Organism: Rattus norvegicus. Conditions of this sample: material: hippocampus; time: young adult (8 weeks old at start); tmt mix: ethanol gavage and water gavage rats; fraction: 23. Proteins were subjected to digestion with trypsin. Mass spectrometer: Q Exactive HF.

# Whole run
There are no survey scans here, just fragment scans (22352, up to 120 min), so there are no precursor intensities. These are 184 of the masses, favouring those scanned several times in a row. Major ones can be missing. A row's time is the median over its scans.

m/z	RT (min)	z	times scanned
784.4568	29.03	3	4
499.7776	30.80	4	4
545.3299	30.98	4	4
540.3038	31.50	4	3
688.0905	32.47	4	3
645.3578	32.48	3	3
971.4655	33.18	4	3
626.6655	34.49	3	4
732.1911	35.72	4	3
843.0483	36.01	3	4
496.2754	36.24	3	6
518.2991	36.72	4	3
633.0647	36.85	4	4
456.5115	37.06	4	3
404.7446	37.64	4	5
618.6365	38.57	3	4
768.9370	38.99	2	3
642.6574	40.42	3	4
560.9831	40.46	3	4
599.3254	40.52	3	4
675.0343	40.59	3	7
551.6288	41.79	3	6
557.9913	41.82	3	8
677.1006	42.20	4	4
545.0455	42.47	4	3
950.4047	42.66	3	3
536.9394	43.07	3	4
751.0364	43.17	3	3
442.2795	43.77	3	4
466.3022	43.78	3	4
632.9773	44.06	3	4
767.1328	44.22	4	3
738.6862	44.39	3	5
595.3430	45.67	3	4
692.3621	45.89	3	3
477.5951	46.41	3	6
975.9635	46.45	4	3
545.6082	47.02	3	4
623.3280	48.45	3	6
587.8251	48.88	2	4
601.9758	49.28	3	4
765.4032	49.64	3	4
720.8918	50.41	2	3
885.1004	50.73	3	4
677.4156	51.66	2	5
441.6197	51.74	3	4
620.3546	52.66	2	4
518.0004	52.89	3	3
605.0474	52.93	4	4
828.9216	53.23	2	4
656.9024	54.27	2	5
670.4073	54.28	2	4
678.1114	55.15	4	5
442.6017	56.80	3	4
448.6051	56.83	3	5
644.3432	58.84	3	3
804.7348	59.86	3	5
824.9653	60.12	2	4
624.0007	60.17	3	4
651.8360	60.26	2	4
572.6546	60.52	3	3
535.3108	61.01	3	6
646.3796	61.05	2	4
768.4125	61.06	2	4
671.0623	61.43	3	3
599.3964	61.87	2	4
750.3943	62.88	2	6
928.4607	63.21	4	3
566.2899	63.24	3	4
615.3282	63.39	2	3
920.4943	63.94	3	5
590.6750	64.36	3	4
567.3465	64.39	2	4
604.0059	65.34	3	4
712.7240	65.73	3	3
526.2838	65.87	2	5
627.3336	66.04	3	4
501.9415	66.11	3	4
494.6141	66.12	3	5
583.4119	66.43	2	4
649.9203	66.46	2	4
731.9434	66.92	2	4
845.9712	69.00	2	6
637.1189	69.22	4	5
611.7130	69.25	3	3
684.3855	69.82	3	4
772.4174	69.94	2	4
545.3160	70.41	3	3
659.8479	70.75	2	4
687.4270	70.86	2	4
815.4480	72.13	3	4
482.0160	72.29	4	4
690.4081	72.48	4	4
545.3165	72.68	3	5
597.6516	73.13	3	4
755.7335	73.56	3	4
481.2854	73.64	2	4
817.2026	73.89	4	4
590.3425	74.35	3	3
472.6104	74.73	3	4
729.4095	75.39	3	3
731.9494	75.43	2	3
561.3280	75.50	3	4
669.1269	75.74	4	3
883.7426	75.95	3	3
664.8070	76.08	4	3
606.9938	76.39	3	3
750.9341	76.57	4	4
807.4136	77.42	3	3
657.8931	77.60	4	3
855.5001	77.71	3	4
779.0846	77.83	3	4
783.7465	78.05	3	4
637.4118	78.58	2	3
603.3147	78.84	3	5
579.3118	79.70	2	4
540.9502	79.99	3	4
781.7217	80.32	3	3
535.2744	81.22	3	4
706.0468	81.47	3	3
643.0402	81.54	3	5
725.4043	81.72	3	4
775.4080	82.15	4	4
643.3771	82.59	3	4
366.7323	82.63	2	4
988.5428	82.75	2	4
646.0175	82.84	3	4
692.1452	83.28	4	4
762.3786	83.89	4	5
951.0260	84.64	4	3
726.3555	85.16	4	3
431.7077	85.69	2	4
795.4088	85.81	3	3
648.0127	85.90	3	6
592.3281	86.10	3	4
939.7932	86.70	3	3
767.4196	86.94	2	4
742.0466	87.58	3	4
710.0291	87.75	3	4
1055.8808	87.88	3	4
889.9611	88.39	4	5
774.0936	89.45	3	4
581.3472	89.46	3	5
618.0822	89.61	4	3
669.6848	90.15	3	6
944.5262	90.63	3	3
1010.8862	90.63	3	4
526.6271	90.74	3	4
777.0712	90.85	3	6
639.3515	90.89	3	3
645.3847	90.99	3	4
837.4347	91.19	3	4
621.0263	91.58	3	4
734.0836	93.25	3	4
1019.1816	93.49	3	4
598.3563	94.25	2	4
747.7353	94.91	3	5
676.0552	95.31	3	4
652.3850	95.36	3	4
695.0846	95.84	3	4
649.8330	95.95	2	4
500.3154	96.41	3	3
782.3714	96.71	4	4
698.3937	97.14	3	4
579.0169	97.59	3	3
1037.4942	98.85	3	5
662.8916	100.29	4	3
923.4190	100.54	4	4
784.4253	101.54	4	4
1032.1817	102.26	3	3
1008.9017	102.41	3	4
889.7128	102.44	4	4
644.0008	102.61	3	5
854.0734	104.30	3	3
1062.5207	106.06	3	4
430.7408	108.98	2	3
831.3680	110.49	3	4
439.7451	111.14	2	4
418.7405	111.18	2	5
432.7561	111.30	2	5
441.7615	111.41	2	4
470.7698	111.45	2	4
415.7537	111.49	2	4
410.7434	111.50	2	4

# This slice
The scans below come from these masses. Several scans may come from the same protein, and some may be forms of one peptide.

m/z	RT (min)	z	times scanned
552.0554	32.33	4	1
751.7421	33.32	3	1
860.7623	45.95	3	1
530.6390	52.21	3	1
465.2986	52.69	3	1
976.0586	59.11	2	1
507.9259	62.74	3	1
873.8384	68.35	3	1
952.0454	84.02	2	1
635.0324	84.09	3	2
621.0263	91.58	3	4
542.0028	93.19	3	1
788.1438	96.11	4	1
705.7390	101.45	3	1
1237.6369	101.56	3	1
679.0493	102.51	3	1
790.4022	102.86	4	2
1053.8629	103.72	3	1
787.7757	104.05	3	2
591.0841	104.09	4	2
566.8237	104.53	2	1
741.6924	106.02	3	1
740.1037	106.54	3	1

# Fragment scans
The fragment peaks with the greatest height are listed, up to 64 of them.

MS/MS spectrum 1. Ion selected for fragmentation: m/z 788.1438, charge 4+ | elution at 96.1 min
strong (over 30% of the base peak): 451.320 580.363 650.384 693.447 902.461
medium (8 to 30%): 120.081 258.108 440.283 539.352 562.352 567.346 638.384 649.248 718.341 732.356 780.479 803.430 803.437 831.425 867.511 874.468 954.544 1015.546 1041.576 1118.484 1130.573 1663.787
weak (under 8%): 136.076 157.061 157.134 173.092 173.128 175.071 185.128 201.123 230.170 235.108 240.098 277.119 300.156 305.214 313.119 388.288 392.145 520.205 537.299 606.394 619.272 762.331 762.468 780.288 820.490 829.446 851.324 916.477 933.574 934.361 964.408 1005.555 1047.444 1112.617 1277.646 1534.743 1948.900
Likeliest peptide: (+304.21)-LC(+47.98)YVALDFEQEMATAASSSSLEK(+304.21)
Confidence in the match: very likely, 85%
Could also be: none
Labelled peaks: 120.08: imm F, 136.08: imm Y, 157.06: SS-H2O internal, 157.13: AL-CO internal, 173.09: AT internal, 173.13: SL-CO internal, 175.07: SS internal, 185.13: AL internal, 201.12: SL internal, 240.10: EQ-H2O internal, 258.11: EQ internal, 277.12: FE internal, 300.16: ALD internal, 305.21: whole tag, 392.15: DFE internal, 451.32: y1, 520.21: DFEQ internal, 562.35: y2-H2O, 580.36: y2, 693.45: y3, 732.36: b3, 762.47: y4-H2O, 780.48: y4, 803.43: a4, 831.43: b4, 867.51: y5, 874.47: a5, 902.46: b5, 954.54: y6, 1015.55: b6, 1041.58: y7, 1112.62: y8, 1130.57: b7, 1277.65: b8, 1534.74: b10, 1663.79: b11, 1948.90: b14-H2O

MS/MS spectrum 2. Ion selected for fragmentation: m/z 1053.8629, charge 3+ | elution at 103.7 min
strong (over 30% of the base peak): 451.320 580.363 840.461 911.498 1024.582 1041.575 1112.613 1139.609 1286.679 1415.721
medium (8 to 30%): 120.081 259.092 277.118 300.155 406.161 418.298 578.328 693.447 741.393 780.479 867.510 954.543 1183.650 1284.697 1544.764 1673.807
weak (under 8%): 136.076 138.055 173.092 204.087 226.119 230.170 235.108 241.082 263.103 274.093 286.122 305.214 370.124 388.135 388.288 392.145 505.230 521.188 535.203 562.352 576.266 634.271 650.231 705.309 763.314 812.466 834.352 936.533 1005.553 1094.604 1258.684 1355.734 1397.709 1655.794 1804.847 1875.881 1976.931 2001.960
Compared with scan 1, this peptide measures about 10.02 Da heavier. The peaks in common include that scan's y1, y2, y3, y4, y5, y6, y7 and y8. Moved by the same mass: scan 1's b10 to 1544.76, b11 to 1673.81.
Likeliest peptide: (+304.21)-LC(+57.02)YVALDFEQ(+0.98)EMATAASSSSLEK(+304.21)
Confidence in the match: near certain, 99%
Could also be: none
Labelled peaks: 120.08: imm F, 136.08: imm Y, 173.09: AT internal, 235.11: DF-CO internal, 241.08: EQ(+0.98)-H2O internal, 259.09: EQ(+0.98) internal, 263.10: DF internal, 277.12: FE internal, 300.16: ALD internal, 305.21: whole tag, 370.12: EQ(+0.98)E-H2O internal, 388.14: EQ(+0.98)E internal, 392.15: DFE internal, 406.16: FEQ(+0.98) internal, 418.30: b1, 451.32: y1, 505.23: LDFE internal, 521.19: DFEQ(+0.98) internal, 535.20: FEQ(+0.98)E internal, 562.35: y2-H2O, 578.33: b2, 580.36: y2, 693.45: y3, 741.39: b3, 780.48: y4, 812.47: a4, 840.46: b4, 867.51: y5, 911.50: b5, 936.53: y6-H2O, 954.54: y6, 1024.58: b6, 1041.58: y7, 1094.60: y8-H2O, 1112.61: y8, 1139.61: b7, 1183.65: y9, 1258.68: a8, 1284.70: y10, 1286.68: b8, 1355.73: y11, 1397.71: b9-H2O, 1415.72: b9, 1544.76: b10, 1655.79: b11-H2O, 1673.81: b11, 1804.85: b12, 1875.88: b13, 1976.93: b14

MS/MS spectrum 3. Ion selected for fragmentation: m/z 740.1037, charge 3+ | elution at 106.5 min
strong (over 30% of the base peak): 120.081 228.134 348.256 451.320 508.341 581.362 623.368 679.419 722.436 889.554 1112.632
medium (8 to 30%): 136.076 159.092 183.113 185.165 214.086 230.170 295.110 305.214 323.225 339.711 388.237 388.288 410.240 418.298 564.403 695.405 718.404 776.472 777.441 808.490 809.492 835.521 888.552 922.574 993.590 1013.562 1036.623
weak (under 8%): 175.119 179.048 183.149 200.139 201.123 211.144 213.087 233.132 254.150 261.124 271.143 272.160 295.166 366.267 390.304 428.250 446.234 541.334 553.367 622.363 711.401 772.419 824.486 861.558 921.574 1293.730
Likeliest peptide: INLSLSTLGNVISALVDGK(+304.21)
Confidence in the match: near certain, 99%
Could also be: none
Labelled peaks: 200.14: a2, 228.13: b2, 254.15: TLG-H2O internal, 271.14: GNV internal, 272.16: TLG internal, 305.21: whole tag, 410.24: b4-H2O, 428.25: b4, 451.32: y1, 508.34: y2, 541.33: b5, 623.37: y3, 711.40: b7-H2O, 722.44: y4, 824.49: b8-H2O, 835.52: y5, 888.55: y6-H2O, 993.59: y7, 1013.56: b10, 1112.63: b11

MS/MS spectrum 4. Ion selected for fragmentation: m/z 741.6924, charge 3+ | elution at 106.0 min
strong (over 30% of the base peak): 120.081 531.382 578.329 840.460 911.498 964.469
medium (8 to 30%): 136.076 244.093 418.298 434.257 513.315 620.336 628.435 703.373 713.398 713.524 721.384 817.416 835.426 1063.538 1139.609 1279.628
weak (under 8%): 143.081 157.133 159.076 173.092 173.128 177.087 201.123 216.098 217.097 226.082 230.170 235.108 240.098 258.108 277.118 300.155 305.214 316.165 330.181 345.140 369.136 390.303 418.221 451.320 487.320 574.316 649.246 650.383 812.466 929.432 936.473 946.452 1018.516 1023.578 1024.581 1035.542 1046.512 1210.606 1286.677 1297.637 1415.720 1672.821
Against scan 2, the neutral mass is about 936.51 Da lighter. Shared peaks include scan 2's b1, b2, b4, b5, b6, b7, b8 and b9.
Likeliest peptide: (+304.21)-LC(+57.02)YVALDFEQEMATAAS
Confidence in the match: near certain, 99%
Could also be: none
Labelled peaks: 120.08: imm F, 136.08: imm Y, 159.08: y2-H2O, 177.09: y2, 300.16: ALD internal, 305.21: whole tag, 390.30: a1, 418.30: b1, 578.33: b2, 713.40: a3, 812.47: a4, 840.46: b4, 911.50: b5, 1024.58: b6, 1139.61: b7, 1286.68: b8, 1415.72: b9, 1672.82: b11

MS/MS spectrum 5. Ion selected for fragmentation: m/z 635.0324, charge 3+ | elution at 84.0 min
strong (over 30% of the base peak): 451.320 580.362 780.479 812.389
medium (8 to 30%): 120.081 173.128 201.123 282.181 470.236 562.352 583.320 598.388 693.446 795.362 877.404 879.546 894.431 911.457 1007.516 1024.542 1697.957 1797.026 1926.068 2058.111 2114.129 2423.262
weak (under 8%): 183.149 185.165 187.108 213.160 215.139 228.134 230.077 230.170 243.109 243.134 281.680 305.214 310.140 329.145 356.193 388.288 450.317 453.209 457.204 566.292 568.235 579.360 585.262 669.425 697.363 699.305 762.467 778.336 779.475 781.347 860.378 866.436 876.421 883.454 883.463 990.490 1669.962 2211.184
Likeliest peptide: LNQNLNDVLVSLEK(+304.21)
Confidence in the match: near certain, 99%
Could also be: none
Labelled peaks: 173.13: SL-CO internal, 185.17: VL-CO internal, 187.11: VS internal, 201.12: SL internal, 213.16: VL internal, 215.14: LE-CO internal, 228.13: b2, 230.08: ND internal, 243.11: NQ internal, 243.13: LE internal, 281.68: y2-H2O^2, 305.21: whole tag, 329.15: NDV internal, 356.19: b3, 451.32: y1, 453.21: b4-NH3, 457.20: NLND internal, 470.24: b4, 562.35: y2-H2O, 566.29: b5-NH3, 580.36: y2, 583.32: b5, 693.45: y3, 697.36: b6, 762.47: y4-H2O, 780.48: y4, 795.36: b7-NH3, 812.39: b7, 879.55: y5, 883.46: a8, 894.43: b8-NH3, 911.46: b8, 1007.52: b9-NH3, 1024.54: b9

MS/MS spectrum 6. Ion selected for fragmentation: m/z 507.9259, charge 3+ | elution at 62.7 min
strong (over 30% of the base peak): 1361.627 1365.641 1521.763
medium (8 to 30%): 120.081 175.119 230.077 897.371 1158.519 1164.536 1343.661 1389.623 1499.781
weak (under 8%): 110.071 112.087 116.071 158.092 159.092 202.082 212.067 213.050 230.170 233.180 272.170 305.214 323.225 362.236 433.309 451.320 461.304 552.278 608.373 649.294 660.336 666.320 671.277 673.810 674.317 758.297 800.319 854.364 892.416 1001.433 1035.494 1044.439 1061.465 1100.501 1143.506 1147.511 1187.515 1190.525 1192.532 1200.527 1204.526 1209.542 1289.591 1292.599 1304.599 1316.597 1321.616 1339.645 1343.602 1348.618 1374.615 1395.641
Likeliest peptide: (+304.21)-GVFPENFTER, carrying a sodium ion in place of a proton (+21.982 Da) at an undetermined site
Confidence in the match: very likely, 90%
Could also be: none
Labelled peaks: 112.09: imm R-NH3, 120.08: imm F, 158.09: y1-NH3, 175.12: y1, 305.21: whole tag, 362.24: b1, 433.31: a2, 461.30: b2, 552.28: y4, 608.37: b3, 649.29: y5-NH3, 666.32: y5, 800.32: y6-NH3, 897.37: y7-NH3, 1044.44: y8-NH3, 1061.47: y8, 1143.51: y9-NH3, 1521.76: parent

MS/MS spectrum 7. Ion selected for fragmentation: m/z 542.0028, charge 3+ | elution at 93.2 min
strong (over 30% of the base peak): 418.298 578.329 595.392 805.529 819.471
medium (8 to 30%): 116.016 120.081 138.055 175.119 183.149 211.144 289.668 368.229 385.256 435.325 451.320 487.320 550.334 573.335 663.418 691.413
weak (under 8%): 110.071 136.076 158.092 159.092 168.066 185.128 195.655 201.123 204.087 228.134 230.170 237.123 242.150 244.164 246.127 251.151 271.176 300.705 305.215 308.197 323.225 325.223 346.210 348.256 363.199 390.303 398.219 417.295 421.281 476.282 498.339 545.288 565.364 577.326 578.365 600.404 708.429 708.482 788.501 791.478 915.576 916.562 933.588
Likeliest peptide: (+304.21)-LC(+57.02)LQPLPLPLR
Confidence in the match: near certain, 99%
Could also be: none
Labelled peaks: 158.09: y1-NH3, 175.12: y1, 183.15: PL-CO internal, 211.14: PL internal, 242.15: LQ internal, 271.18: y2-NH3, 305.22: whole tag, 308.20: PLP internal, 368.23: y3-NH3, 385.26: y3, 390.30: a1, 418.30: b1, 421.28: PLPL internal, 498.34: y4, 550.33: a2, 578.33: b2, 578.37: y5-NH3, 595.39: y5, 663.42: a3, 691.41: b3, 708.48: y6, 788.50: y7-NH3, 791.48: a4, 805.53: y7, 819.47: b4, 916.56: y8-NH3, 933.59: y8

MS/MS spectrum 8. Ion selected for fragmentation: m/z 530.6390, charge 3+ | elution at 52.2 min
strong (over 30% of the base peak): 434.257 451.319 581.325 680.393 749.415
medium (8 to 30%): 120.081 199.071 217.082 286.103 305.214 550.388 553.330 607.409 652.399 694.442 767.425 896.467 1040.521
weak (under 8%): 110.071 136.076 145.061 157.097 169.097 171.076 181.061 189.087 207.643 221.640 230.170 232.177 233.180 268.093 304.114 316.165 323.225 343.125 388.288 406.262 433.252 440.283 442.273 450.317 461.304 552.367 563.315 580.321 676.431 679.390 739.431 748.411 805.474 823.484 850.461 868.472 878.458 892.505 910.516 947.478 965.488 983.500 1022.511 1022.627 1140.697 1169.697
Likeliest peptide: (+304.21)-EFVSESGVK(+304.21)
Confidence in the match: near certain, 99%
Could also be: none
Labelled peaks: 120.08: imm F, 145.06: SG internal, 157.10: GV internal, 189.09: SE-CO internal, 199.07: SE-H2O internal, 217.08: SE internal, 286.10: SES-H2O internal, 304.11: SES internal, 305.21: whole tag, 406.26: a1, 434.26: b1, 451.32: y1, 550.39: y2, 553.33: a2, 563.32: b2-H2O, 581.33: b2, 607.41: y3, 652.40: a3, 676.43: y4-H2O, 680.39: b3, 694.44: y4, 739.43: a4, 749.42: b4-H2O, 767.43: b4, 805.47: y5-H2O, 823.48: y5, 868.47: a5, 878.46: b5-H2O, 892.51: y6-H2O, 896.47: b5, 910.52: y6, 965.49: b6-H2O, 983.50: b6, 1022.51: b7-H2O, 1040.52: b7

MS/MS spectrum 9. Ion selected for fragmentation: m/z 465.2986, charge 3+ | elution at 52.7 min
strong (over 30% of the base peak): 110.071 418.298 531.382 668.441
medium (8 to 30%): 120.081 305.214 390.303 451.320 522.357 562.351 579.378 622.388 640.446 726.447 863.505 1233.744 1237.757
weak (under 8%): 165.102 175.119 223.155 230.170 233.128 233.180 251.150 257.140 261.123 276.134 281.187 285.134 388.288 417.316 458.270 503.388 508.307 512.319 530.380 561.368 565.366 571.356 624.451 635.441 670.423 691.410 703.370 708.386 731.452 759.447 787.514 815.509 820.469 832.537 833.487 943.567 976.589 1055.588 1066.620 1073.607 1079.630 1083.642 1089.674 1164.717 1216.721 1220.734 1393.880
Likeliest peptide: (+304.21)-LLHAGFK(+304.21)
Confidence in the match: toss-up, 40%
Could also be: (+304.21)-ILHAGFK(+304.21), toss-up, 40%
Labelled peaks (top candidate): 110.07: imm H, 120.08: imm F, 223.16: LH-CO internal, 251.15: LH internal, 276.13: AGF internal, 305.21: whole tag, 390.30: a1, 418.30: b1, 451.32: y1, 503.39: a2, 531.38: b2, 640.45: a3, 668.44: b3, 726.45: y4, 863.51: y5, 943.57: b6, 976.59: y6, 1393.88: parent

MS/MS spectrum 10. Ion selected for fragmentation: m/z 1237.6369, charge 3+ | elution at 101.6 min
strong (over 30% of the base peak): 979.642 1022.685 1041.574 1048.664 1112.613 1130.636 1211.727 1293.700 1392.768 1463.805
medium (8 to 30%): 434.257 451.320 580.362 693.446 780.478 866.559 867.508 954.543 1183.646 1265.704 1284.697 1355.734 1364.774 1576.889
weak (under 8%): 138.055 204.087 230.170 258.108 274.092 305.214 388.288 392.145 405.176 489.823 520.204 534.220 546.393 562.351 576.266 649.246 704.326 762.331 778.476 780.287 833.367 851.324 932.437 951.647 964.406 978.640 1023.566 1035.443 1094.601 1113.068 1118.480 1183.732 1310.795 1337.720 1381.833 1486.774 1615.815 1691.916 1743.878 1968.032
Relative to scan 1, the neutral mass is about 561.34 Da heavier. Shared peaks include scan 1's y1, y2, y3, y4, y5, y6, y7 and y8. Moved by the same mass: scan 1's b3 to 1293.70 (b5 here), b4 to 1392.77 (b6 here), b5 to 1463.81 (b7 here), b6 to 1576.89 (b8 here), b7 to 1691.92 (b9 here).
Likeliest peptide: (+304.21)-EK(+304.21)LC(+47.98)YVALDFEQEMATAASSSSLEK(+304.21)
Confidence in the match: very likely, 90%
Could also be: none
Labelled peaks: 258.11: EQ internal, 305.21: whole tag, 392.15: DFE internal, 405.18: FEQ internal, 434.26: b1, 451.32: y1, 520.20: DFEQ internal, 534.22: FEQE internal, 546.39: K(+304.21)L internal, 562.35: y2-H2O, 580.36: y2, 693.45: y3, 780.48: y4, 866.56: b2, 867.51: y5, 951.65: a3, 954.54: y6, 979.64: b3, 1023.57: y7-H2O, 1041.57: y7, 1094.60: y8-H2O, 1112.61: y8, 1113.07: b13^2, 1130.64: b4, 1183.65: y9, 1265.70: a5, 1284.70: y10, 1293.70: b5, 1337.72: y11-H2O, 1355.73: y11, 1364.77: a6, 1392.77: b6, 1463.81: b7, 1486.77: y12, 1576.89: b8, 1615.82: y13, 1691.92: b9, 1743.88: y14, 1968.03: b11

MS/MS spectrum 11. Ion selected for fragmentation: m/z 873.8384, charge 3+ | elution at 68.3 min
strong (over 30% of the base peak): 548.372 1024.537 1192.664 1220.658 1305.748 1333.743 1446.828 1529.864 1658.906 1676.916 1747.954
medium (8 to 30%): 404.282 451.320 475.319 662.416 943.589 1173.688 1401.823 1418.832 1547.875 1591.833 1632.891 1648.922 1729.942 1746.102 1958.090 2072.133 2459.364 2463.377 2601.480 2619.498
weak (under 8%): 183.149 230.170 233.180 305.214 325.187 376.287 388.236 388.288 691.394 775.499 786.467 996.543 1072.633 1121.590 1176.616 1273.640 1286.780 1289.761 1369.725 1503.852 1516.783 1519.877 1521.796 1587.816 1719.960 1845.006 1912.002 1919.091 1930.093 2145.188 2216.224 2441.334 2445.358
Likeliest peptide: (+304.21)-VAPEEH(+57.02)PVLLTEAPLNPK(+304.21)
Confidence in the match: likely, 70%
Could also be: none
Labelled peaks: 305.21: whole tag, 325.19: PLN internal, 376.29: a1, 404.28: b1, 451.32: y1, 475.32: b2, 548.37: y2, 662.42: y3, 775.50: y4, 943.59: y6, 996.54: a6, 1024.54: b6, 1072.63: y7, 1121.59: b7, 1173.69: y8, 1192.66: a8, 1220.66: b8, 1305.75: a9, 1333.74: b9, 1418.83: a10, 1446.83: b10, 1519.88: a11, 1529.86: b11-H2O, 1547.88: b11, 1648.92: a12, 1658.91: b12-H2O, 1676.92: b12, 1719.96: a13, 1729.94: b13-H2O, 1747.95: b13, 1845.01: b14, 1919.09: y14, 1930.09: a15, 1958.09: b15, 2072.13: b16, 2145.19: y16, 2216.22: y17, 2619.50: parent

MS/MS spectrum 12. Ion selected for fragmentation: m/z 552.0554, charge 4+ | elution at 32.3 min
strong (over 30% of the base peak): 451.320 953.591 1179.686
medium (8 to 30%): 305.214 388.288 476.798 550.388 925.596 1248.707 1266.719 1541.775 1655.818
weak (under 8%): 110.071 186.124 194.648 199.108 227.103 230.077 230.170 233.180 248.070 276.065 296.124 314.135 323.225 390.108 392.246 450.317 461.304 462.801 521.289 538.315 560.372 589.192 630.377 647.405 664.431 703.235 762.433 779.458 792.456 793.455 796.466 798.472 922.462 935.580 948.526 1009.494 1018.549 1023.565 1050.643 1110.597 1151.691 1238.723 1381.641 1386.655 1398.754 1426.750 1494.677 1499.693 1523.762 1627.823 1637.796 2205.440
Likeliest peptide: (+304.21)-SEK(+304.21)PESC(+57.02)DNVK(+304.21)
Confidence in the match: near certain, 99%
Could also be: none
Labelled peaks: 199.11: PE-CO internal, 227.10: PE internal, 230.08: DN internal, 248.07: SC(+57.02) internal, 276.07: C(+57.02)D internal, 296.12: PES-H2O internal, 305.21: whole tag, 314.14: PES internal, 390.11: C(+57.02)DN internal, 392.25: b1, 451.32: y1, 521.29: b2, 550.39: y2, 589.19: PESC(+57.02)D internal, 647.41: y3-NH3, 664.43: y3, 703.24: PESC(+57.02)DN internal, 762.43: y4-NH3, 779.46: y4, 922.46: y5-NH3, 925.60: a3, 935.58: b3-H2O, 953.59: b3, 1009.49: y6-NH3, 1050.64: b4, 1151.69: a5, 1179.69: b5, 1238.72: a6, 1248.71: b6-H2O, 1266.72: b6, 1398.75: a7, 1426.75: b7, 1523.76: b8-H2O, 1541.78: b8, 1627.82: a9, 1637.80: b9-H2O, 1655.82: b9

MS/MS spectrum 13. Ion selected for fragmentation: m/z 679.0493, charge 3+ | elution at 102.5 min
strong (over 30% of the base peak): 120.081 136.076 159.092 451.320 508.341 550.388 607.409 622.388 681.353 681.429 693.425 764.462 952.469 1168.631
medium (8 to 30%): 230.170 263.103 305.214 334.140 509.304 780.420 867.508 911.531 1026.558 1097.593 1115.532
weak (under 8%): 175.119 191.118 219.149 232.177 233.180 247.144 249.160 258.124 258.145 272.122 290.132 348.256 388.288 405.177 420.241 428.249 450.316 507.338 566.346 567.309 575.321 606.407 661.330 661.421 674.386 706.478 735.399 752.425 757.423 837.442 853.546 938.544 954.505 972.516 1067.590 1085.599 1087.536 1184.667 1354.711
Likeliest peptide: (+304.21)-GFLAAFDAAWMVK(+304.21)
Confidence in the match: near certain, 99%
Could also be: none
Labelled peaks: 120.08: imm F, 159.09: imm W, 258.12: AW internal, 263.10: FD internal, 305.21: whole tag, 334.14: AFD internal, 405.18: AAFD internal, 451.32: y1, 509.30: b2, 550.39: y2, 622.39: b3, 681.43: y3, 693.43: b4, 764.46: b5, 867.51: y4, 911.53: b6, 938.54: y5, 1026.56: b7, 1097.59: b8, 1168.63: b9, 1354.71: b10

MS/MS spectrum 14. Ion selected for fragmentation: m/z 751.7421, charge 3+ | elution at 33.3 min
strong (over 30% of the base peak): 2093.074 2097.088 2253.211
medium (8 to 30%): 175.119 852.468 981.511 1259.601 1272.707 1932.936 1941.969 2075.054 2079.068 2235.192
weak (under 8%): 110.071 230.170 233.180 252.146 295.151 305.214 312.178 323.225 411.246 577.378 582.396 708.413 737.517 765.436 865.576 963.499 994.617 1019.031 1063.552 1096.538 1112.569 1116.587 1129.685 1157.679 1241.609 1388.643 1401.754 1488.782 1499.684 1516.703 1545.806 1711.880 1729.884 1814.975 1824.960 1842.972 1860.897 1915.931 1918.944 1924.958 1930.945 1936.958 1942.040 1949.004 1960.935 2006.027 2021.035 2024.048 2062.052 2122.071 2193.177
Likeliest peptide: (+304.21)-K(+304.21)QEYDESGPSIVHR
Confidence in the match: near certain, 99%
Could also be: none
Labelled peaks: 110.07: imm H, 175.12: y1, 295.15: y2-NH3, 305.21: whole tag, 312.18: y2, 411.25: y3, 708.41: y6, 737.52: b1, 765.44: y7, 852.47: y8, 865.58: b2, 963.50: y9-H2O, 981.51: y9, 994.62: b3, 1096.54: y10, 1129.69: a4, 1157.68: b4, 1259.60: y11, 1272.71: b5, 1388.64: y12, 1401.75: b6, 1488.78: b7, 1499.68: y13-NH3, 1516.70: y13, 1545.81: b8, 1711.88: b10-H2O, 1729.88: b10, 1814.98: a11, 1824.96: b11-H2O, 1842.97: b11, 1942.04: b12, 2253.21: parent

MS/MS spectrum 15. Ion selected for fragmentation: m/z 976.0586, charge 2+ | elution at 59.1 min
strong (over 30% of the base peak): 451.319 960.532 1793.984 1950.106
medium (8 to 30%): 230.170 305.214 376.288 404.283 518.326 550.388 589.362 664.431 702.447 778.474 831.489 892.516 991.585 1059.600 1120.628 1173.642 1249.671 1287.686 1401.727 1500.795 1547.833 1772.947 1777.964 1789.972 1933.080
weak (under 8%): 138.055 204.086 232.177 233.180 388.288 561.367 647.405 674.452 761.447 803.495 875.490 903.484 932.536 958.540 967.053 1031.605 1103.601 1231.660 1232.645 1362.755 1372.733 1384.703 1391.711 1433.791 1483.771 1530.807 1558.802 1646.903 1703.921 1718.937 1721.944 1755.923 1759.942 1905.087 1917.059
Likeliest peptide: (+304.21)-VNAIEEVNNNVK(+304.21)
Confidence in the match: near certain, 99%
Could also be: none
Labelled peaks: 305.21: whole tag, 376.29: a1, 404.28: b1, 451.32: y1, 518.33: b2, 550.39: y2, 561.37: a3, 589.36: b3, 647.41: y3-NH3, 664.43: y3, 674.45: a4, 702.45: b4, 761.45: y4-NH3, 778.47: y4, 803.50: a5, 831.49: b5, 875.49: y5-NH3, 892.52: y5, 932.54: a6, 960.53: b6, 967.05: parent-H2O^2, 991.59: y6, 1031.61: a7, 1059.60: b7, 1103.60: y7-NH3, 1120.63: y7, 1173.64: b8, 1231.66: y8-H2O, 1232.65: y8-NH3, 1249.67: y8, 1287.69: b9, 1362.76: y9, 1384.70: b10-NH3, 1401.73: b10, 1433.79: y10, 1483.77: b11-NH3, 1500.80: b11, 1530.81: y11-NH3, 1547.83: y11

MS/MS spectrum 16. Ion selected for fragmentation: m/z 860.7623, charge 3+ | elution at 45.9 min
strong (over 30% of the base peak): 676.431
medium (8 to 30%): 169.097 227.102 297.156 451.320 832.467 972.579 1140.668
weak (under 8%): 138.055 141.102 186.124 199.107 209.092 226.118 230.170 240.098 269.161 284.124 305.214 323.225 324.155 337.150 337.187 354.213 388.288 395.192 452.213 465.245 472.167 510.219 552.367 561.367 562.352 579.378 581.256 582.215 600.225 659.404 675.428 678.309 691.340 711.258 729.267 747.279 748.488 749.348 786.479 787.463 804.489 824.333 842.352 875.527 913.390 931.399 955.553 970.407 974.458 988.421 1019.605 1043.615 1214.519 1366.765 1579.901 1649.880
Likeliest peptide: EQSGSEELAGPEPEPAPAQPQK(+304.21)
Confidence in the match: near certain, 99%
Could also be: none
Labelled peaks: 141.10: PA-CO internal, 169.10: PA internal, 199.11: PE-CO internal, 209.09: PE-H2O internal, 226.12: QP internal, 227.10: PE internal, 240.10: b2-H2O, 284.12: GPE internal, 297.16: PAQ internal, 305.21: whole tag, 324.16: PEP internal, 337.19: PAPA internal, 395.19: PEPA internal, 451.32: y1, 465.25: PAPAQ internal, 472.17: b5-NH3, 561.37: y2-H2O, 562.35: y2-NH3, 579.38: y2, 600.23: b6-H2O, 659.40: y3-NH3, 676.43: y3, 729.27: b7-H2O, 747.28: b7, 786.48: y4-H2O, 787.46: y4-NH3, 804.49: y4, 842.35: b8-H2O, 875.53: y5, 913.39: b9-H2O, 931.40: b9, 955.55: y6-NH3, 970.41: b10-H2O, 972.58: y6, 988.42: b10, 1043.62: y7, 1140.67: y8, 1214.52: b12, 1366.77: y10, 1649.88: y13

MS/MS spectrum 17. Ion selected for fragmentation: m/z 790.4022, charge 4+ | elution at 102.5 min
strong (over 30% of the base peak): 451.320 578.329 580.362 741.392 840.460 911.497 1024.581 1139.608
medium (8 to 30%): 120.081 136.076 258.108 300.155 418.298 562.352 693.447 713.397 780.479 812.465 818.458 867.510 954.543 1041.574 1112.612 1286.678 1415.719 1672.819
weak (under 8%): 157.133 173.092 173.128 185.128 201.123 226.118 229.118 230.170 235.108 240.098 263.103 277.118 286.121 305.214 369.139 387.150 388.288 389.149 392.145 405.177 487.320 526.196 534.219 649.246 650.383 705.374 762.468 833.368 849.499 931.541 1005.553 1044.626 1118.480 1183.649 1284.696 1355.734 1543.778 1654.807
Against scan 2, this peptide measures about 0.99 Da lighter. The peaks in common include scan 2's y4, y5, y6, y7, y8, y9, y10 and y11. Moved by the same mass: that scan's b10 to 1543.78, b11 to 1672.82.
Likeliest peptide: (+304.21)-LC(+57.02)YVALDFEQEMATAASSSSLEK(+304.21)
Confidence in the match: near certain, 99%
Could also be: none
Labelled peaks: 120.08: imm F, 136.08: imm Y, 157.13: AL-CO internal, 173.09: AT internal, 173.13: SL-CO internal, 185.13: AL internal, 201.12: SL internal, 229.12: LD internal, 235.11: DF-CO internal, 240.10: EQ-H2O internal, 258.11: EQ internal, 263.10: DF internal, 277.12: FE internal, 300.16: ALD internal, 305.21: whole tag, 369.14: EQE-H2O internal, 387.15: EQE internal, 389.15: QEM internal, 392.15: DFE internal, 405.18: FEQ internal, 418.30: b1, 451.32: y1, 534.22: FEQE internal, 562.35: y2-H2O, 578.33: b2, 580.36: y2, 693.45: y3, 713.40: a3, 741.39: b3, 762.47: y4-H2O, 780.48: y4, 812.47: a4, 840.46: b4, 849.50: y5-H2O, 867.51: y5, 911.50: b5, 954.54: y6, 1024.58: b6, 1041.57: y7, 1112.61: y8, 1139.61: b7, 1183.65: y9, 1284.70: y10, 1286.68: b8, 1355.73: y11, 1415.72: b9, 1543.78: b10, 1654.81: b11-H2O, 1672.82: b11

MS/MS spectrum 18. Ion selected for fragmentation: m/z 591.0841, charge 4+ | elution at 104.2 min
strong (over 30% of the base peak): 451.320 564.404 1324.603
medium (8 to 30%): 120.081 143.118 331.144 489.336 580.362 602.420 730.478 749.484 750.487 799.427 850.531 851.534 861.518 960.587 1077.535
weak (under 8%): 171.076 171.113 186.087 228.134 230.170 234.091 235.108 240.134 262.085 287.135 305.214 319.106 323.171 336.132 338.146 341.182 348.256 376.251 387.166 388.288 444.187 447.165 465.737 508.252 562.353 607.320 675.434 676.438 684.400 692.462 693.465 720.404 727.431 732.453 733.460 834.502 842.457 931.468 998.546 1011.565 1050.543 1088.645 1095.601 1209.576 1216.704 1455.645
Likeliest peptide: (+304.21)-ALLQMVQQFGVDFEK(+304.21)
Confidence in the match: near certain, 99%
Could also be: none
Labelled peaks: 120.08: imm F, 305.21: whole tag, 348.26: a1, 376.25: b1, 451.32: y1, 489.34: b2, 562.35: y2-H2O, 580.36: y2, 602.42: b3, 727.43: y3, 730.48: b4, 842.46: y4, 861.52: b5, 960.59: b6, 998.55: y6, 1088.65: b7, 1216.70: b8

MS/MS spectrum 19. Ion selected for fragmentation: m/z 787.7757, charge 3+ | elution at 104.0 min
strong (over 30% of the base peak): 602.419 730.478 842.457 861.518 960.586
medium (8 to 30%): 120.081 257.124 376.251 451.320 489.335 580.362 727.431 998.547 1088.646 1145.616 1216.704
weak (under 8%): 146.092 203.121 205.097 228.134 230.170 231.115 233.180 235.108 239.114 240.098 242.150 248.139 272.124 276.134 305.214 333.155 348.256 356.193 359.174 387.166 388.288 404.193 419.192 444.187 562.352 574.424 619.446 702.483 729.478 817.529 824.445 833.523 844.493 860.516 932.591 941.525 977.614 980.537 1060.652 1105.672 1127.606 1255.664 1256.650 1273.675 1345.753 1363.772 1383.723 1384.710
Same neutral mass as scan 18, at another charge and at about the same time. Shared peaks include scan 18's b6, b7, b8, y1, y2, y3, y4 and y6.
Likeliest peptide: (+304.21)-ALLQMVQQFGVDFEK(+304.21)
Confidence in the match: near certain, 99%
Could also be: none
Labelled peaks: 120.08: imm F, 203.12: MV-CO internal, 205.10: FG internal, 228.13: VQ internal, 231.12: MV internal, 242.15: LQ internal, 248.14: QF-CO internal, 257.12: QQ internal, 272.12: GVD internal, 276.13: QF internal, 305.21: whole tag, 333.16: QFG internal, 348.26: a1, 356.19: VQQ internal, 359.17: QMV internal, 376.25: b1, 404.19: QQF internal, 419.19: FGVD internal, 451.32: y1, 489.34: b2, 562.35: y2-H2O, 574.42: a3, 580.36: y2, 602.42: b3, 702.48: a4, 727.43: y3, 730.48: b4, 824.45: y4-H2O, 833.52: a5, 842.46: y4, 844.49: b5-NH3, 861.52: b5, 932.59: a6, 941.53: y5, 960.59: b6, 980.54: y6-H2O, 998.55: y6, 1060.65: a7, 1088.65: b7, 1127.61: y7-H2O, 1145.62: y7, 1216.70: b8, 1255.66: y8-H2O, 1256.65: y8-NH3, 1273.68: y8, 1345.75: b9-H2O, 1363.77: b9, 1383.72: y9-H2O, 1384.71: y9-NH3

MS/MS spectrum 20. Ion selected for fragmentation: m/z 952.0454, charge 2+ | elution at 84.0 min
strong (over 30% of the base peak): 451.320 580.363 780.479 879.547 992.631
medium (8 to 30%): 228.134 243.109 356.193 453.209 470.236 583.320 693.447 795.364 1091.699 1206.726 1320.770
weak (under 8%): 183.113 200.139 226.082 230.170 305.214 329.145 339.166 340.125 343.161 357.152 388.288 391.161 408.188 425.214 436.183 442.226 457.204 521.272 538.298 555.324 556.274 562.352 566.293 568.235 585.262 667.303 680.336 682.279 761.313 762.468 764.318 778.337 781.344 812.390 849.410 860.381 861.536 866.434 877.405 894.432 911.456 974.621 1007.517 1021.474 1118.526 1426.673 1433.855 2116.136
Same neutral mass as scan 5, at another charge and at about the same time. The peaks in common include that scan's b5, b7, b8, y1, y2, y3, y4 and y5.
Likeliest peptide: LNQNLNDVLVSLEK(+304.21)
Confidence in the match: near certain, 99%
Could also be: none
Labelled peaks: 200.14: a2, 228.13: b2, 243.11: NQ internal, 305.21: whole tag, 329.15: NDV internal, 339.17: b3-NH3, 343.16: LND internal, 356.19: b3, 357.15: NQN internal, 451.32: y1, 453.21: b4-NH3, 457.20: NLND internal, 470.24: b4, 555.32: a5, 562.35: y2-H2O, 566.29: b5-NH3, 580.36: y2, 583.32: b5, 680.34: b6-NH3, 693.45: y3, 762.47: y4-H2O, 780.48: y4, 795.36: b7-NH3, 812.39: b7, 861.54: y5-H2O, 879.55: y5, 894.43: b8-NH3, 911.46: b8, 974.62: y6-H2O, 992.63: y6, 1007.52: b9-NH3, 1091.70: y7, 1206.73: y8, 1320.77: y9, 1433.86: y10

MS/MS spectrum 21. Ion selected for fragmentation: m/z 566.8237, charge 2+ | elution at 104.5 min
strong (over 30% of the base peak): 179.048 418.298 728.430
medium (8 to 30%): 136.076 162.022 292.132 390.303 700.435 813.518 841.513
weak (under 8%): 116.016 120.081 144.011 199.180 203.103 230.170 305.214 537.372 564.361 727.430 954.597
Likeliest peptide: no peptide assigned

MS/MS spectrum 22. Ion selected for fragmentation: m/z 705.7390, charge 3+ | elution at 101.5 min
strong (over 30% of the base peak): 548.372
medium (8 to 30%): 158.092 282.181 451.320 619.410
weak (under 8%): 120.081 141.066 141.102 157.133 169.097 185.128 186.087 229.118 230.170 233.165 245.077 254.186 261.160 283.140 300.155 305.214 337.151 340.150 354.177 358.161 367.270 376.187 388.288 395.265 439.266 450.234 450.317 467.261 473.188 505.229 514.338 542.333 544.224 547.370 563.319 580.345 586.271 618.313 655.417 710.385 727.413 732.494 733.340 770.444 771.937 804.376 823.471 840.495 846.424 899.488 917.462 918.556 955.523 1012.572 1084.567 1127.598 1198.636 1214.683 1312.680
Likeliest peptide: NAPAIIFIDELDAIAPK(+304.21)
Confidence in the match: near certain, 99%
Could also be: none
Labelled peaks: 120.08: imm F, 141.10: AP-CO internal, 157.13: AI-CO internal, 158.09: a2, 169.10: AP internal, 185.13: AI internal, 186.09: b2, 229.12: ID internal, 233.17: IF-CO internal, 245.08: DE internal, 261.16: IF internal, 282.18: PAI internal, 283.14: b3, 300.16: LDA internal, 305.21: whole tag, 337.15: b4-NH3, 340.15: IDE-H2O internal, 354.18: b4, 358.16: IDE internal, 376.19: FID internal, 395.27: PAII internal, 439.27: a5, 450.23: b5-NH3, 451.32: y1, 467.26: b5, 473.19: DELD internal, 505.23: FIDE internal, 542.33: PAIIF internal, 548.37: y2, 563.32: b6-NH3, 580.35: b6, 619.41: y3, 655.42: PAIIFI internal, 710.39: b7-NH3, 727.41: b7, 732.49: y4, 823.47: b8-NH3, 840.50: b8, 918.56: y6, 955.52: b9, 1084.57: b10, 1312.68: b12

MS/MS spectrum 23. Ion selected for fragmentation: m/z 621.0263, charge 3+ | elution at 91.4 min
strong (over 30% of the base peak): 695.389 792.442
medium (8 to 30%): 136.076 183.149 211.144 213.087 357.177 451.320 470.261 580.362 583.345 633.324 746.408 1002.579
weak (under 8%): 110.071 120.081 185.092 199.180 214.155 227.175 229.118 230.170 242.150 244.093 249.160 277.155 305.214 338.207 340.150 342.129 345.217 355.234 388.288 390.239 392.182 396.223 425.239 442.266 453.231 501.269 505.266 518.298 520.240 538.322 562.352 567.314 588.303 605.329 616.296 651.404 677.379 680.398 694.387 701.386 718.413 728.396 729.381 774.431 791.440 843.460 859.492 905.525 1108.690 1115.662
Likeliest peptide: LDQLIYIPLPDEK(+304.21)
Confidence in the match: near certain, 99%
Could also be: none
Labelled peaks: 136.08: imm Y, 183.15: IP-CO internal, 185.09: PD-CO internal, 199.18: LI-CO internal, 211.14: IP internal, 213.09: PD internal, 214.16: QL-CO internal, 227.18: LI internal, 229.12: b2, 242.15: QL internal, 244.09: DQ internal, 249.16: IY-CO internal, 277.16: IY internal, 305.21: whole tag, 340.15: b3-NH3, 342.13: PDE internal, 355.23: QLI internal, 357.18: b3, 390.24: LIY internal, 442.27: a4, 451.32: y1, 453.23: b4-NH3, 470.26: b4, 518.30: QLIY internal, 562.35: y2-H2O, 580.36: y2, 583.35: b5, 677.38: y3-H2O, 695.39: y3, 718.41: a6, 728.40: b6-H2O, 729.38: b6-NH3, 746.41: b6, 774.43: y4-H2O, 792.44: y4, 859.49: b7, 905.53: y5, 1002.58: y6, 1115.66: y7

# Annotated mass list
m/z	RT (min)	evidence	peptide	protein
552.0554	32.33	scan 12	(+304.21)-SEK(+304.21)PESC(+57.02)DNVK(+304.21)	Kif3a
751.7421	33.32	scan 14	(+304.21)-K(+304.21)QEYDESGPSIVHR	Actg1 (or a close relative)
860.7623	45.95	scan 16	EQSGSEELAGPEPEPAPAQPQK(+304.21)	Zfp512
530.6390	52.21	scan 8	(+304.21)-EFVSESGVK(+304.21)	Zfp512
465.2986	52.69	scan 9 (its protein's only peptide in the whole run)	(+304.21)-LLHAGFK(+304.21) (I or L uncertain)	Brd9 (rests on one peptide)
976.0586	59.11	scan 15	(+304.21)-VNAIEEVNNNVK(+304.21)	Gga1
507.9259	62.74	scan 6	(+304.21)-GVFPENFTER and a sodium ion in place of a proton (+21.982 Da), position not fixed by the fragments	Bin1
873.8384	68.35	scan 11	(+304.21)-VAPEEH(+57.02)PVLLTEAPLNPK(+304.21) (uncertain)	Actg1 (or a close relative), if the peptide is right
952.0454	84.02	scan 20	LNQNLNDVLVSLEK(+304.21)	Bin1
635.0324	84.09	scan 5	LNQNLNDVLVSLEK(+304.21)	Bin1
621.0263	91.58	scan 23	LDQLIYIPLPDEK(+304.21)	Vcp
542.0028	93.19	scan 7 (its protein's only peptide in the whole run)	(+304.21)-LC(+57.02)LQPLPLPLR	Fndc10 (rests on one peptide)
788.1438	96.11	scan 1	(+304.21)-LC(+47.98)YVALDFEQEMATAASSSSLEK(+304.21)	Actg1 (or a close relative)
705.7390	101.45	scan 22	NAPAIIFIDELDAIAPK(+304.21)	Vcp
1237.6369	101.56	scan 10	(+304.21)-EK(+304.21)LC(+47.98)YVALDFEQEMATAASSSSLEK(+304.21)	Actg1 (or a close relative)
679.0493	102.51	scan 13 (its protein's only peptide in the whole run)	(+304.21)-GFLAAFDAAWMVK(+304.21)	Mical1 (rests on one peptide)
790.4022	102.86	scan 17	(+304.21)-LC(+57.02)YVALDFEQEMATAASSSSLEK(+304.21)	Actg1 (or a close relative)
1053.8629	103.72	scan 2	(+304.21)-LC(+57.02)YVALDFEQ(+0.98)EMATAASSSSLEK(+304.21)	Actg1 (or a close relative)
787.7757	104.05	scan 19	(+304.21)-ALLQMVQQFGVDFEK(+304.21)	Dnm2
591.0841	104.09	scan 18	(+304.21)-ALLQMVQQFGVDFEK(+304.21)	Dnm2
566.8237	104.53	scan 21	unknown	-
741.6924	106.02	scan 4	(+304.21)-LC(+57.02)YVALDFEQEMATAAS	Actg1 (or a close relative)
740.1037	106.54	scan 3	INLSLSTLGNVISALVDGK(+304.21)	Kif3a

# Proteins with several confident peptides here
- Scans 1, 2, 4, 10, 14 and 17: 4 peptides of Actin, cytoplasmic 2 (Actg1, P63259). These scans cover residues 214-238 and 359-372 of its 375 residues. Each could also come from a close relative. Scan 11 may belong here too.
- Scans 3 and 12: 2 peptides of Kinesin-like protein (Kif3a, A0A8I6AP89). These scans cover residues 6-16 and 273-291 of its 720 residues.
- Scans 5, 6 and 20: 2 peptides of Myc box-dependent-interacting protein 1 (Bin1, O08839). These scans cover residues 259-272 and 577-586 of its 588 residues.
- Scans 8 and 16: 2 peptides of Zinc finger protein 512 (Zfp512, A0A8I6A0X6). These scans cover residues 450-458 and 528-549 of its 562 residues.
- Scans 22 and 23: 2 peptides of Transitional endoplasmic reticulum ATPase (Vcp, P46462). These scans cover residues 296-312 and 639-651 of its 806 residues.